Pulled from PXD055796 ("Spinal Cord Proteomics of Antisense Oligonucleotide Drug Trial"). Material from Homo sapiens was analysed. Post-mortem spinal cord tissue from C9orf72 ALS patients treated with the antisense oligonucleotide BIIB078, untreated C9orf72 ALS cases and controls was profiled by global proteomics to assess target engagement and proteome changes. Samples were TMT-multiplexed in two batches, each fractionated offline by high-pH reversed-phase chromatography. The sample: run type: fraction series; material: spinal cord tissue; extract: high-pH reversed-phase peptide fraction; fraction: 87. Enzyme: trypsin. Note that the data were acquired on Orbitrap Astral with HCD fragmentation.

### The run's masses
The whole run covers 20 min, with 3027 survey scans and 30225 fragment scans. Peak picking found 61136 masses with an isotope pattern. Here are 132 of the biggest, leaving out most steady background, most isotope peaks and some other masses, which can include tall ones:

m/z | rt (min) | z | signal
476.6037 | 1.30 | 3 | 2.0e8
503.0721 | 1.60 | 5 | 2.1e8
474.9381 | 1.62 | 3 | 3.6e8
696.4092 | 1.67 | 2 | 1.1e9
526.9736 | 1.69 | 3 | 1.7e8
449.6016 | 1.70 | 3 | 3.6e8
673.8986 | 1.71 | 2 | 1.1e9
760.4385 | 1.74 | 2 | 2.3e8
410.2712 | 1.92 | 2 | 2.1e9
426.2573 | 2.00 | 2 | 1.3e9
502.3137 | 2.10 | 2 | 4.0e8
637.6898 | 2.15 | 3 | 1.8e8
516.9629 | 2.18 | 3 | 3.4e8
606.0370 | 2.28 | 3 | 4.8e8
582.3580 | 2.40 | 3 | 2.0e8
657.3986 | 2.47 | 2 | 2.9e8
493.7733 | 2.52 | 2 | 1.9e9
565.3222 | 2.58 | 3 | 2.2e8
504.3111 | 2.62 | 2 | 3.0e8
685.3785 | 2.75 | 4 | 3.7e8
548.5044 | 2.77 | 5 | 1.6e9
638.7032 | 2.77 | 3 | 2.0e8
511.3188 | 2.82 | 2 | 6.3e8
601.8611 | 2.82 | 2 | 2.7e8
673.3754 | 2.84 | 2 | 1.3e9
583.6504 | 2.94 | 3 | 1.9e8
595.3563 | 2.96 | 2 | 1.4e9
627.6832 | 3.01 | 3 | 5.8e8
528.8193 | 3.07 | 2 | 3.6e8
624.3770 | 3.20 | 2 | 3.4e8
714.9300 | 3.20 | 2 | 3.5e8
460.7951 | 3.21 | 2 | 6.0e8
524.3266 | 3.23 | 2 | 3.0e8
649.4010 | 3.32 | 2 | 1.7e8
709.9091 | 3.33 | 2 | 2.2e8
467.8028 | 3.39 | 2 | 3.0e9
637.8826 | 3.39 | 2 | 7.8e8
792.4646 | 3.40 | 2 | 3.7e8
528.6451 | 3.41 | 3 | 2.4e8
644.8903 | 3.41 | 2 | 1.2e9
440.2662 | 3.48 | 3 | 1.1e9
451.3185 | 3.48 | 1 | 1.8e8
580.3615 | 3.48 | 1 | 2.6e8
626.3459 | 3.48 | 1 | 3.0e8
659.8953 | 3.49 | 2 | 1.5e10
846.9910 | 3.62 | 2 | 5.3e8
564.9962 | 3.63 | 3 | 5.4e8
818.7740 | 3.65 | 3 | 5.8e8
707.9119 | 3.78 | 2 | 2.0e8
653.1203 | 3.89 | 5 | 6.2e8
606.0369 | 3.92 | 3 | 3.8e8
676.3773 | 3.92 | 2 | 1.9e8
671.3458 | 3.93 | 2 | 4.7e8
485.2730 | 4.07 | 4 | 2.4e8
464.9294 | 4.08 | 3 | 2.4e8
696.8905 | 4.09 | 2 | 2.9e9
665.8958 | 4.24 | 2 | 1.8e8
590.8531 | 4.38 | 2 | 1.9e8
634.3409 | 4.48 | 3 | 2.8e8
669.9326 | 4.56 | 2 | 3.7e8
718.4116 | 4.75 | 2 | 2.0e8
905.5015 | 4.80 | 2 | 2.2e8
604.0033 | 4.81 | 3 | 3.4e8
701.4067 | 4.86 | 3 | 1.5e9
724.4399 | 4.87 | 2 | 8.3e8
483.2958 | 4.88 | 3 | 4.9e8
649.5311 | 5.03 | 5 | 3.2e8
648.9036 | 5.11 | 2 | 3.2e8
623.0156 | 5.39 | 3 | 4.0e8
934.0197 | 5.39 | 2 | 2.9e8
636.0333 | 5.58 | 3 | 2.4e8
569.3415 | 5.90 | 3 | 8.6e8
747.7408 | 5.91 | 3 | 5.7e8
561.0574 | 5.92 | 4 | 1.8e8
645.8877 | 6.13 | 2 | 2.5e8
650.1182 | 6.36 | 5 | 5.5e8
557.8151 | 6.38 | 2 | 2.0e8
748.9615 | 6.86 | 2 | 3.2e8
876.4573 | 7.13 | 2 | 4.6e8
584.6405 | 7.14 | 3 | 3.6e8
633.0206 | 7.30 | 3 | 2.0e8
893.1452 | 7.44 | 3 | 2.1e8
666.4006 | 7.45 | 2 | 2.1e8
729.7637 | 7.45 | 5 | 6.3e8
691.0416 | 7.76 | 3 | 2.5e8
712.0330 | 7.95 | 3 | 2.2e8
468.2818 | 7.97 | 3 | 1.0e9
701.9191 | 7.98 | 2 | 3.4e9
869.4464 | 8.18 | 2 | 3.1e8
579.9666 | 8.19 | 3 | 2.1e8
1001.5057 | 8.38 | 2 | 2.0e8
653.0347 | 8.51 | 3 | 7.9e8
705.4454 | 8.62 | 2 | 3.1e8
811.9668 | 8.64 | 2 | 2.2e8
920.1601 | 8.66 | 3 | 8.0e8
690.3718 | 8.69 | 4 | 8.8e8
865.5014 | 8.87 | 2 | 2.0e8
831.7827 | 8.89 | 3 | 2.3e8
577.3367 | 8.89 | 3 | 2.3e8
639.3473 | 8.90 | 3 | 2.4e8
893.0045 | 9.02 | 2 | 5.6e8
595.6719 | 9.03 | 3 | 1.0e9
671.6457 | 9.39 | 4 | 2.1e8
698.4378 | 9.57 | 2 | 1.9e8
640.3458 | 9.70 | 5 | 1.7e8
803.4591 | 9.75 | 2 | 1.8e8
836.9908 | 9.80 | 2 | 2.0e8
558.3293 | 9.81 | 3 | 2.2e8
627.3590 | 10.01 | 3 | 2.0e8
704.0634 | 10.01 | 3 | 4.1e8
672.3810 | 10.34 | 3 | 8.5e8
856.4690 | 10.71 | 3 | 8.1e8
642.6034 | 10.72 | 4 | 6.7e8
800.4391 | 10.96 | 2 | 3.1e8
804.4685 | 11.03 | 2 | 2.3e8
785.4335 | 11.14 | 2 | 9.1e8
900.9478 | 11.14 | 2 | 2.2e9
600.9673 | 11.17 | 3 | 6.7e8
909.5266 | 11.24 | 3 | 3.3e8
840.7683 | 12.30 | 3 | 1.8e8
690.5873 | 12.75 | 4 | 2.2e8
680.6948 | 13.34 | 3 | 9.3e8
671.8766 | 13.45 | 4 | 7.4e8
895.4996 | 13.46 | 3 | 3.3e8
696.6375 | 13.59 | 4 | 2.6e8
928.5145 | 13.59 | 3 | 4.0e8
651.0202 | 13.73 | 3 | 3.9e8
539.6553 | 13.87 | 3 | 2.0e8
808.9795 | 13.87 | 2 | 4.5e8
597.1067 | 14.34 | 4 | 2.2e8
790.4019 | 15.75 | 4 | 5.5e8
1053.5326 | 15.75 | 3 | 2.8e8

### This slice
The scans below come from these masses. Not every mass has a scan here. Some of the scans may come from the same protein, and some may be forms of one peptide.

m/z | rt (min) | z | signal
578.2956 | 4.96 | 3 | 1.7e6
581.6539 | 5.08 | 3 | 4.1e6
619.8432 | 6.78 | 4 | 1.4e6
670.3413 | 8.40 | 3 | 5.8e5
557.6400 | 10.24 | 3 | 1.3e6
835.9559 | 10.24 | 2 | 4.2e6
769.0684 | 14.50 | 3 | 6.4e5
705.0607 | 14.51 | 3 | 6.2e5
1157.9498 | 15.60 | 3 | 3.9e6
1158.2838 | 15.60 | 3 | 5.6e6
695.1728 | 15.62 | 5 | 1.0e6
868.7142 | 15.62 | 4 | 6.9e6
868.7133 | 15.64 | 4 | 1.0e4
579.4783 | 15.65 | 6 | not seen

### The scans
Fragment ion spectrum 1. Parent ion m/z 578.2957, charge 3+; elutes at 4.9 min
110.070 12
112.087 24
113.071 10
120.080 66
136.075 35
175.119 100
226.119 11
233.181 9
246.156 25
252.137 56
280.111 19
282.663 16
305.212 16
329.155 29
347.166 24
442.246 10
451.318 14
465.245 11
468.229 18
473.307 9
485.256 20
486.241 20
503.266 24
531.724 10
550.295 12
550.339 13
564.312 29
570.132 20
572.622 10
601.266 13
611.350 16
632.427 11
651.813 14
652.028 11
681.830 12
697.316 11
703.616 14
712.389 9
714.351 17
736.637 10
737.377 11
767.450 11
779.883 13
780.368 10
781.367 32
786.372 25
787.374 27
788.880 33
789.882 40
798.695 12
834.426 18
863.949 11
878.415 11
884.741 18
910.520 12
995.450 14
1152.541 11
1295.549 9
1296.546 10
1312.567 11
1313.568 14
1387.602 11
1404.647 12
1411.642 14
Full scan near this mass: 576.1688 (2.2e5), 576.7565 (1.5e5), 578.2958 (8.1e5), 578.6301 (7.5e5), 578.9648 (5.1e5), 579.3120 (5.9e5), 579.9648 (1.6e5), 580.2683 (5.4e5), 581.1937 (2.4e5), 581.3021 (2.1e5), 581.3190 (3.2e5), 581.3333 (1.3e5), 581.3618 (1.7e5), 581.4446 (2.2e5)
Peptide candidates:
  [TMTpro]-VC[Carbamidomethyl]FQYLN[Deamidated]RGDR, 60%
  other, 40%
Protein: Protein-arginine deiminase type-2 (PADI2, Q9Y2J8), if the peptide is right
Ions assigned:
| m/z | ion |
|---|---|
| 175.119 | y1 |
| 347.166 | y3 |
| 503.266 | y4 |
| 252.137 | y4++ |
| 564.312 | b2 |
| 779.883 | b10++ |
| 329.155 | y3-H2O |
| 485.256 | y4-H2O |
| 486.241 | y4-NH3 |
| 601.266 | y5-NH3 |
| 714.351 | y6-NH3 |
| 1152.541 | y9-NH3 |
| 1312.567 | y10-NH3 |
| 572.622 | parent-NH3+++ |
| 112.087 | imm(R-NH3) |
| 120.080 | imm(F) |
| 136.075 | imm(Y) |
| 305.212 | intact tag |
| 1313.568 | y10-NH3 isotope |

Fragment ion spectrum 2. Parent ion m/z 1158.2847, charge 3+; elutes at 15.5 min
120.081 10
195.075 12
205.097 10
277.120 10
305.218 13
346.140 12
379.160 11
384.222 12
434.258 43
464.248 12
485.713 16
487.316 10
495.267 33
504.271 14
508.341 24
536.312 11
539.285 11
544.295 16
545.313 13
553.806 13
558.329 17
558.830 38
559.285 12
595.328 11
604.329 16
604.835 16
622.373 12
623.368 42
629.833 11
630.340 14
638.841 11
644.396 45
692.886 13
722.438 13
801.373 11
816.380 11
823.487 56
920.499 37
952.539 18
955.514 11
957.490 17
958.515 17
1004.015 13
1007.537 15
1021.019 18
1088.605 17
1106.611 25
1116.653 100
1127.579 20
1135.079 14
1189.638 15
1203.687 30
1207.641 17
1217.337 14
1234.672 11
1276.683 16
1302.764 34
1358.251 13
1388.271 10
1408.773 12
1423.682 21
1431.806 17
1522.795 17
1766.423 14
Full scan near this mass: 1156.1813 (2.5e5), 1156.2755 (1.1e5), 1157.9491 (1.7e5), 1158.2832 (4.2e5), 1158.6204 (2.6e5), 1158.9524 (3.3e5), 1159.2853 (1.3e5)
Peptide candidates:
  [TMTpro]-EPLFESVTSLDSFGNLEVSPPVTVN[Deamidated]GK[TMTpro] at M+1, 90%
Protein: Protein-arginine deiminase type-2 (PADI2, Q9Y2J8)
Ions assigned:
| m/z | ion |
|---|---|
| 508.341 | y2 |
| 623.368 | y3 |
| 722.438 | y4 |
| 823.487 | y5 |
| 1116.653 | y8 |
| 558.830 | y8++ |
| 1203.687 | y9 |
| 1302.764 | y10 |
| 1431.806 | y11 |
| 1276.683 | y22++ |
| 434.258 | b1 |
| 644.396 | b3 |
| 920.499 | b5 |
| 1007.537 | b6 |
| 1106.611 | b7 |
| 1207.641 | b8 |
| 1522.795 | b11 |
| 1088.605 | b7-H2O |
| 1189.638 | b8-H2O |
| 205.097 | internal-FG |
| 277.120 | internal-FE |
| 120.081 | imm(F) |

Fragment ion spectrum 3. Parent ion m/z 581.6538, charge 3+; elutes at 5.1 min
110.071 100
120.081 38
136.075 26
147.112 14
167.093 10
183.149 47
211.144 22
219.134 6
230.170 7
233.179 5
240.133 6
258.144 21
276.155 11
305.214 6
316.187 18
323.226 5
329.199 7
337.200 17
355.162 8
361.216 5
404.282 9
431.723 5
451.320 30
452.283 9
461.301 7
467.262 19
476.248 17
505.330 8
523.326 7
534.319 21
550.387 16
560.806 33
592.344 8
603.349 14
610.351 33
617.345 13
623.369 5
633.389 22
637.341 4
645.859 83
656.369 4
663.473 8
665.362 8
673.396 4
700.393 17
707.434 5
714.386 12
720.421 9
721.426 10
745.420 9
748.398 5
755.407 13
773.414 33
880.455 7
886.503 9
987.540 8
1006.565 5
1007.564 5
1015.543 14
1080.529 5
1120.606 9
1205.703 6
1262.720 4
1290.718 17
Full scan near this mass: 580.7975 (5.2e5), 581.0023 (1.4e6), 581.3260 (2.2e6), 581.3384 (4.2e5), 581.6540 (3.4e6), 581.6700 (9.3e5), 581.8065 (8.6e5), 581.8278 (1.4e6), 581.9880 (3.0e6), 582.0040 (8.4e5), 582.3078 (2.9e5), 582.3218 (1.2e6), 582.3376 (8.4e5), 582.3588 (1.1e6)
Peptide candidates:
  [TMTpro]-RPDLYGNLGHPLS, 99%
Protein: Deaminated glutathione amidase (NIT1, Q86X76)
Ions assigned:
| m/z | ion |
|---|---|
| 219.134 | y2 |
| 316.187 | y3 |
| 673.396 | b3 |
| 337.200 | b3++ |
| 1006.565 | b6 |
| 1120.606 | b7 |
| 560.806 | b7++ |
| 617.345 | b8++ |
| 1290.718 | b9 |
| 645.859 | b9++ |
| 714.386 | b10++ |
| 656.369 | b3-NH3 |
| 637.341 | b9-NH3++ |
| 1262.720 | a9 |
| 110.071 | imm(H) |
| 136.075 | imm(Y) |
| 305.214 | intact tag |
| 1007.564 | b6 isotope |

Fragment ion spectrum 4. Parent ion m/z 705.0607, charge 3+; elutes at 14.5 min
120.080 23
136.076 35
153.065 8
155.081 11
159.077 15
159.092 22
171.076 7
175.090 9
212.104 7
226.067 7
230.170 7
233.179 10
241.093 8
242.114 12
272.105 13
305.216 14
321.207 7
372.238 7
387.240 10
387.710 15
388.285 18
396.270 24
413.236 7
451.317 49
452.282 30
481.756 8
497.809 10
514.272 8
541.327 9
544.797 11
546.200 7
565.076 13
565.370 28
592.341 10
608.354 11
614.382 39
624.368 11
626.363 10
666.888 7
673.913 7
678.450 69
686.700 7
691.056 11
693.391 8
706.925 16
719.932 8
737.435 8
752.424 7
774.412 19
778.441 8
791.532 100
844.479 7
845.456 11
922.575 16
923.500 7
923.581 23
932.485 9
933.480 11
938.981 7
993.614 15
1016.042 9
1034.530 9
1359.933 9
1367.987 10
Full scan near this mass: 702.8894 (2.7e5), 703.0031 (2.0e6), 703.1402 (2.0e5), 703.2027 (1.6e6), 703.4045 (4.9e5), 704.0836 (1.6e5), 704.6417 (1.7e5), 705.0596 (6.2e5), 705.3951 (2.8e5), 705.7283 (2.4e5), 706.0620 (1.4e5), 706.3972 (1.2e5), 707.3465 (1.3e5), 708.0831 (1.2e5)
Peptide candidates:
  [TMTpro]-FLLLMASTSAC[Carbamidomethyl]YK[TMTpro], 99%
Protein: Protein-arginine deiminase type-2 (PADI2, Q9Y2J8)
Ions assigned:
| m/z | ion |
|---|---|
| 451.317 | y1 |
| 614.382 | y2 |
| 774.412 | y3 |
| 387.710 | y3++ |
| 845.456 | y4 |
| 932.485 | y5 |
| 452.282 | b1 |
| 565.370 | b2 |
| 678.450 | b3 |
| 791.532 | b4 |
| 922.575 | b5 |
| 993.614 | b6 |
| 159.077 | internal-AS |
| 120.080 | imm(F) |
| 136.076 | imm(Y) |
| 305.216 | intact tag |

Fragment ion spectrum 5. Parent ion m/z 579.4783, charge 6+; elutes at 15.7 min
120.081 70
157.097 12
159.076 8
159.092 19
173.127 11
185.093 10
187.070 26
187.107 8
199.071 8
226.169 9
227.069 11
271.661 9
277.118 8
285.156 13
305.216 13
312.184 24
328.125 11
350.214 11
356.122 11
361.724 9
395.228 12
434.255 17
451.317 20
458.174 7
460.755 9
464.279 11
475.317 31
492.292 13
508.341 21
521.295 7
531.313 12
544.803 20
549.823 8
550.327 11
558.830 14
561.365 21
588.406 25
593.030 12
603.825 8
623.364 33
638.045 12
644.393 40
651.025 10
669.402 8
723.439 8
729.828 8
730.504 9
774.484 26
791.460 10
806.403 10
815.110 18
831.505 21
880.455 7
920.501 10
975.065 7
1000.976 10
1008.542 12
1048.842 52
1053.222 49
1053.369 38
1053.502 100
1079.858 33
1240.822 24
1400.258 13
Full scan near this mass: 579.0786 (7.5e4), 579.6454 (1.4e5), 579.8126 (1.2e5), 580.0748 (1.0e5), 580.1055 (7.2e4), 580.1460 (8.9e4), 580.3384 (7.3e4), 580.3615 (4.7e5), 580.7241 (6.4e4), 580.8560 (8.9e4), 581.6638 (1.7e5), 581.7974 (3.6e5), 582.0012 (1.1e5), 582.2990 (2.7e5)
Peptide candidates:
  [TMTpro]-EPLFESVTSLDSFGNLEVSPPVTVN[Deamidated]GK[TMTpro], 90%
Protein: Protein-arginine deiminase type-2 (PADI2, Q9Y2J8)
Ions assigned:
| m/z | ion |
|---|---|
| 451.317 | y1 |
| 508.341 | y2 |
| 623.364 | y3 |
| 312.184 | y3++ |
| 361.724 | y4++ |
| 558.830 | y8++ |
| 434.255 | b1 |
| 531.313 | b2 |
| 644.393 | b3 |
| 791.460 | b4 |
| 920.501 | b5 |
| 549.823 | y8-H2O++ |
| 285.156 | internal-GNL |
| 395.228 | internal-PPVT |
| 120.081 | imm(F) |
| 305.216 | intact tag |

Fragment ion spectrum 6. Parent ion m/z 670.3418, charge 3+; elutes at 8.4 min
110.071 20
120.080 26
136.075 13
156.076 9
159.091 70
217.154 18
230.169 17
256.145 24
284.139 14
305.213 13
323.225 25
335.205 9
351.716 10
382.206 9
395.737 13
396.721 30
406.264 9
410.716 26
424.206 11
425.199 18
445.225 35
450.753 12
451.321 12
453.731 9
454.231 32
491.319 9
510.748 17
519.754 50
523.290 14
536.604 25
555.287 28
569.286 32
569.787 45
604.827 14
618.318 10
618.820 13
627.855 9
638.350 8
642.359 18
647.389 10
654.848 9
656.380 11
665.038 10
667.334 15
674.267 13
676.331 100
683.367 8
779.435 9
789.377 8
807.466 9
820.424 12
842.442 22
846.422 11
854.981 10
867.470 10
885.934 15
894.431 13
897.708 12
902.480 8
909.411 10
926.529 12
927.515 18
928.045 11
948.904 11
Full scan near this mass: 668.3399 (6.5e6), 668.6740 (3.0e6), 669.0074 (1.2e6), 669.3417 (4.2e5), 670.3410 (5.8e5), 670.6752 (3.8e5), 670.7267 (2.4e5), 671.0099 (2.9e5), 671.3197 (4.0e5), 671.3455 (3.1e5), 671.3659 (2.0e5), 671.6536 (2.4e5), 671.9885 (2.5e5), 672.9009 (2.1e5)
Peptide candidates:
  [TMTpro]-ASYGHSMVVDPWGTVV, 99%
Protein: Deaminated glutathione amidase (NIT1, Q86X76)
Ions assigned:
| m/z | ion |
|---|---|
| 217.154 | y2 |
| 683.367 | b4 |
| 820.424 | b5 |
| 410.716 | b5++ |
| 454.231 | b6++ |
| 519.754 | b7++ |
| 569.286 | b8++ |
| 618.820 | b9++ |
| 676.331 | b10++ |
| 445.225 | b6-H2O++ |
| 510.748 | b7-H2O++ |
| 667.334 | b10-H2O++ |
| 256.145 | internal-PW-CO |
| 284.139 | internal-PW |
| 110.071 | imm(H) |
| 136.075 | imm(Y) |
| 159.091 | imm(W) |
| 305.213 | intact tag |
| 569.787 | b8++ isotope |

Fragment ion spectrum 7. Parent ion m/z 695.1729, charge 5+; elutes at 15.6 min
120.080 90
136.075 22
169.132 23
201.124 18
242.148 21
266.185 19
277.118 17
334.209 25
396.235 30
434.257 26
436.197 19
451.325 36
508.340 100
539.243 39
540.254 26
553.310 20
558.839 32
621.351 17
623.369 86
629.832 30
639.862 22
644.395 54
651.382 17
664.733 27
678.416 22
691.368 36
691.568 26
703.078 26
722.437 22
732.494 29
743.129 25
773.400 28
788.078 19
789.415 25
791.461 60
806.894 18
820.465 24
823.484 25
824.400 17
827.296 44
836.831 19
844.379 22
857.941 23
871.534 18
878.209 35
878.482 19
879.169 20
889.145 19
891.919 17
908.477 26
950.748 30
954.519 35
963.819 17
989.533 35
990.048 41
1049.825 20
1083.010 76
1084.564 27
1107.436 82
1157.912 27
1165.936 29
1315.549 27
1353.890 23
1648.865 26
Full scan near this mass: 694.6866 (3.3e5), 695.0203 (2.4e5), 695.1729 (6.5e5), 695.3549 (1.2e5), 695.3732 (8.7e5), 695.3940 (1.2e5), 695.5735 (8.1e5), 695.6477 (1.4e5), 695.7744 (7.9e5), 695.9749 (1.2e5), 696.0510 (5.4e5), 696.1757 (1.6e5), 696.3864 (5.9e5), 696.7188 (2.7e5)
The same neutral mass as scan 5, at another charge and at about the same time. Shared peaks include scan 5's b1, b3, b4, y1, y2, y3 and y8++.
Peptide candidates:
  [TMTpro]-EPLFESVTSLDSFGNLEVSPPVTVN[Deamidated]GK[TMTpro], 90%
Protein: Protein-arginine deiminase type-2 (PADI2, Q9Y2J8)
Ions assigned:
| m/z | ion |
|---|---|
| 451.325 | y1 |
| 508.340 | y2 |
| 623.369 | y3 |
| 722.437 | y4 |
| 823.484 | y5 |
| 558.839 | y8++ |
| 434.257 | b1 |
| 644.395 | b3 |
| 791.461 | b4 |
| 989.533 | b6-H2O |
| 691.568 | parent-H2O^5 |
| 120.080 | imm(F) |

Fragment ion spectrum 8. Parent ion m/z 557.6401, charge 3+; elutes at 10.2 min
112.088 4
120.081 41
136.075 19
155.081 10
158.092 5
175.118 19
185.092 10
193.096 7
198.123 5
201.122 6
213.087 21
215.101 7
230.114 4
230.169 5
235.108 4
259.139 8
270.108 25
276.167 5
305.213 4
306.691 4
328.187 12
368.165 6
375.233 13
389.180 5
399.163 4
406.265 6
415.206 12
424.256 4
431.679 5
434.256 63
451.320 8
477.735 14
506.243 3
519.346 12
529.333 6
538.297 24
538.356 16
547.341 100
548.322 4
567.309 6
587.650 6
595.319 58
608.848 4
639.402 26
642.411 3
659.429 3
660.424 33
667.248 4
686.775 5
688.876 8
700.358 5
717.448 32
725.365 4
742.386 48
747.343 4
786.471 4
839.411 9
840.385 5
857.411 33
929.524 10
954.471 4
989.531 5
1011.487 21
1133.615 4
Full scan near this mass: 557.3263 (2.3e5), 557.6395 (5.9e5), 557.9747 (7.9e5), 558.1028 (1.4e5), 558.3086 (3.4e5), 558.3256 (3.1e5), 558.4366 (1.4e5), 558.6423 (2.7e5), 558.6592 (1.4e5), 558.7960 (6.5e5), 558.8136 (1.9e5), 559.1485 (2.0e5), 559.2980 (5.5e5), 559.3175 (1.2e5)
Peptide candidates:
  [TMTpro]-ELLGPDFGYVTR, 99%
Protein: Protein-arginine deiminase type-2 (PADI2, Q9Y2J8)
Ions assigned:
| m/z | ion |
|---|---|
| 175.118 | y1 |
| 276.167 | y2 |
| 375.233 | y3 |
| 538.297 | y4 |
| 595.319 | y5 |
| 742.386 | y6 |
| 857.411 | y7 |
| 954.471 | y8 |
| 477.735 | y8++ |
| 1011.487 | y9 |
| 506.243 | y9++ |
| 434.256 | b1 |
| 547.341 | b2 |
| 660.424 | b3 |
| 717.448 | b4 |
| 929.524 | b6 |
| 1133.615 | b8 |
| 158.092 | y1-NH3 |
| 259.139 | y2-NH3 |
| 725.365 | y6-NH3 |
| 839.411 | y7-H2O |
| 840.385 | y7-NH3 |
| 529.333 | b2-H2O |
| 642.411 | b3-H2O |
| 406.265 | a1 |
| 519.346 | a2 |
| 155.081 | internal-GP |
| 185.092 | internal-PD-CO |
| 201.122 | internal-VT |
| 213.087 | internal-PD |
| 270.108 | internal-GPD |
| 112.088 | imm(R-NH3) |
| 120.081 | imm(F) |
| 136.075 | imm(Y) |
| 305.213 | intact tag |

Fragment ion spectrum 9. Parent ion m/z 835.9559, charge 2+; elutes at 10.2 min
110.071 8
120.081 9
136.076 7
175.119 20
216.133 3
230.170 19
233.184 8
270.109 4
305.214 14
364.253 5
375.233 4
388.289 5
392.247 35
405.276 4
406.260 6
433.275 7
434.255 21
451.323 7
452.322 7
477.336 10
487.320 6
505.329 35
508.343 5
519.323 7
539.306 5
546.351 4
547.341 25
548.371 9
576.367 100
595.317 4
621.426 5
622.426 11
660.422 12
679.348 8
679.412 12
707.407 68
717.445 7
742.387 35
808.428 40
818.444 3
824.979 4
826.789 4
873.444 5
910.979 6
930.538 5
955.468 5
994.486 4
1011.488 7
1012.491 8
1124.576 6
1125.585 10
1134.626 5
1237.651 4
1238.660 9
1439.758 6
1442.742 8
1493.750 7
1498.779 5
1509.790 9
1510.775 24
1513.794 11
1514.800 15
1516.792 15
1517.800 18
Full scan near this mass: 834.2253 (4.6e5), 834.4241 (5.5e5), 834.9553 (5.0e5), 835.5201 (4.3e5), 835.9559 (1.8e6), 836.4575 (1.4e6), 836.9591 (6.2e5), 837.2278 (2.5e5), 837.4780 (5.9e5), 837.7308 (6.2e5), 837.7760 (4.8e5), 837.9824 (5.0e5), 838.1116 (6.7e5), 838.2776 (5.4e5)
Same neutral mass as scan 8, in a different charge state and at about the same time. The peaks in common include scan 8's b2, b3, b4, y1, y3, y5, y6 and y9.
Peptide candidates:
  [TMTpro]-ELLGPDFGYVTR, 99%
Protein: Protein-arginine deiminase type-2 (PADI2, Q9Y2J8)
Ions assigned:
| m/z | ion |
|---|---|
| 175.119 | y1 |
| 375.233 | y3 |
| 595.317 | y5 |
| 742.387 | y6 |
| 1011.488 | y9 |
| 1124.576 | y10 |
| 1237.651 | y11 |
| 434.255 | b1 |
| 547.341 | b2 |
| 660.422 | b3 |
| 717.445 | b4 |
| 406.260 | a1 |
| 270.109 | internal-GPD |
| 120.081 | imm(F) |
| 136.076 | imm(Y) |
| 305.214 | intact tag |
| 1012.491 | y9 isotope |

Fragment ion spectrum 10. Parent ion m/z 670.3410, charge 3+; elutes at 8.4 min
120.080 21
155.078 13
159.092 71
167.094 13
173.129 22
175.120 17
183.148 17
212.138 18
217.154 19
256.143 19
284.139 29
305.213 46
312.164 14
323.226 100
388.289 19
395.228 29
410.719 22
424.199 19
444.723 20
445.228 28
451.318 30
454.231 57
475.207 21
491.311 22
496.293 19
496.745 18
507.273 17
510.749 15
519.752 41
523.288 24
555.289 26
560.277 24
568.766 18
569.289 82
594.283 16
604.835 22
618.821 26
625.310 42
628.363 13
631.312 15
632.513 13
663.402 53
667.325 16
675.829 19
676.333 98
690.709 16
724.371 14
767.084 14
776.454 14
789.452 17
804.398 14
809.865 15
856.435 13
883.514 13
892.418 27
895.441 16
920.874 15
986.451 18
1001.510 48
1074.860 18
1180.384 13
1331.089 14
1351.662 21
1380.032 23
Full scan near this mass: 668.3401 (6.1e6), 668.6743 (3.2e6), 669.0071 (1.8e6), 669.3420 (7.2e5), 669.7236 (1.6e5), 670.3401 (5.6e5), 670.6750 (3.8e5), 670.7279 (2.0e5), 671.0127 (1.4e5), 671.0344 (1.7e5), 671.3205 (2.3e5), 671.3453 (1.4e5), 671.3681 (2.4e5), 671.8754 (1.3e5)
The same precursor as scan 6 and at about the same time. Shared peaks include that scan's b5++, b6++, b7++, b8++, b9++, b10++ and y2.
Peptide candidates:
  [TMTpro]-ASYGHSMVVDPWGTVV, 65%
  other, 35%
Protein: Deaminated glutathione amidase (NIT1, Q86X76), if the peptide is right
Ions assigned:
| m/z | ion |
|---|---|
| 217.154 | y2 |
| 410.719 | b5++ |
| 454.231 | b6++ |
| 519.752 | b7++ |
| 569.289 | b8++ |
| 618.821 | b9++ |
| 1351.662 | b10 |
| 676.333 | b10++ |
| 445.228 | b6-H2O++ |
| 510.749 | b7-H2O++ |
| 560.277 | b8-H2O++ |
| 667.325 | b10-H2O++ |
| 159.092 | imm(W) |
| 305.213 | intact tag |

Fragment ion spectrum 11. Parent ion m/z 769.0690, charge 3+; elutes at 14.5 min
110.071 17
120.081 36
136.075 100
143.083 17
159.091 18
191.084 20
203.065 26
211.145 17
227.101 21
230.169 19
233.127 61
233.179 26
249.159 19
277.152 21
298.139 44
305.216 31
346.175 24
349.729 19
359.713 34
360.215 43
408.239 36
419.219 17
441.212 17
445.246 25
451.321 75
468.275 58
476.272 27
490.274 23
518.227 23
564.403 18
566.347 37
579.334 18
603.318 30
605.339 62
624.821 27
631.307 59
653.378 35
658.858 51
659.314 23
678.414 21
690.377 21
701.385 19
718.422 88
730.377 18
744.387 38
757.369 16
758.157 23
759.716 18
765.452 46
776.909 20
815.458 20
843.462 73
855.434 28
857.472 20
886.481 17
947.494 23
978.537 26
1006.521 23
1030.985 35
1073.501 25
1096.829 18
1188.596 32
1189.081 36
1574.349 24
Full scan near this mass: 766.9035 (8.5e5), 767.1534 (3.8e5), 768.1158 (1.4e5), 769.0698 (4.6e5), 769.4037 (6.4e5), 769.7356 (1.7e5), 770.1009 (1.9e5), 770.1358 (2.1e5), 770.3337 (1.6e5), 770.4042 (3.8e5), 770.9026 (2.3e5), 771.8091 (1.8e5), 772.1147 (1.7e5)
Peptide candidates:
  LPAGYEIVLYISMSDSDK[TMTpro], 99%
Protein: Protein-arginine deiminase type-2 (PADI2, Q9Y2J8)
Ions assigned:
| m/z | ion |
|---|---|
| 451.321 | y1 |
| 566.347 | y2 |
| 653.378 | y3 |
| 855.434 | y5 |
| 1073.501 | y7 |
| 211.145 | b2 |
| 631.307 | b6 |
| 744.387 | b7 |
| 843.462 | b8 |
| 419.219 | y5-H2O++ |
| 518.227 | internal-PAGYE |
| 136.075 | imm(Y) |
| 305.216 | intact tag |

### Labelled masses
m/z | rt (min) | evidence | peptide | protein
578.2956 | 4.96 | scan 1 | [TMTpro]-VC[Carbamidomethyl]FQYLN[Deamidated]RGDR (uncertain) | PADI2, if the peptide is right
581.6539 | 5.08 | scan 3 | [TMTpro]-RPDLYGNLGHPLS | NIT1
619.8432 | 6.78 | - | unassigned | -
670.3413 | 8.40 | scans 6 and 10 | [TMTpro]-ASYGHSMVVDPWGTVV | NIT1
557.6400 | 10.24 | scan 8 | [TMTpro]-ELLGPDFGYVTR | PADI2
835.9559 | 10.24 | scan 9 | [TMTpro]-ELLGPDFGYVTR | PADI2
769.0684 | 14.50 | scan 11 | LPAGYEIVLYISMSDSDK[TMTpro] | PADI2
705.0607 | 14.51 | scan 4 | [TMTpro]-FLLLMASTSAC[Carbamidomethyl]YK[TMTpro] | PADI2
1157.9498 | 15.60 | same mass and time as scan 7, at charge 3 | [TMTpro]-EPLFESVTSLDSFGNLEVSPPVTVN[Deamidated]GK[TMTpro] | PADI2
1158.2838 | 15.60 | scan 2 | [TMTpro]-EPLFESVTSLDSFGNLEVSPPVTVN[Deamidated]GK[TMTpro] at M+1 | PADI2
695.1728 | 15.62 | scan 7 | [TMTpro]-EPLFESVTSLDSFGNLEVSPPVTVN[Deamidated]GK[TMTpro] | PADI2
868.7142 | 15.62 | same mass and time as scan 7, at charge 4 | [TMTpro]-EPLFESVTSLDSFGNLEVSPPVTVN[Deamidated]GK[TMTpro] | PADI2
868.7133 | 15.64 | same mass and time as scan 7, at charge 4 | [TMTpro]-EPLFESVTSLDSFGNLEVSPPVTVN[Deamidated]GK[TMTpro] | PADI2
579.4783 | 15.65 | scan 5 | [TMTpro]-EPLFESVTSLDSFGNLEVSPPVTVN[Deamidated]GK[TMTpro] | PADI2

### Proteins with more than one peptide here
- Scans 2, 4, 5, 7, 8, 9 and 11: 4 peptides of Protein-arginine deiminase type-2 (PADI2, Q9Y2J8). These scans cover residues 194-211, 384-422 and 487-499 of its 665 residues. Scan 1 may belong here too.
- Scans 3 and 6: 2 peptides of Deaminated glutathione amidase (NIT1, Q86X76). These scans cover residues 267-282 and 315-327 of its 327 residues. Scan 10 may belong here too.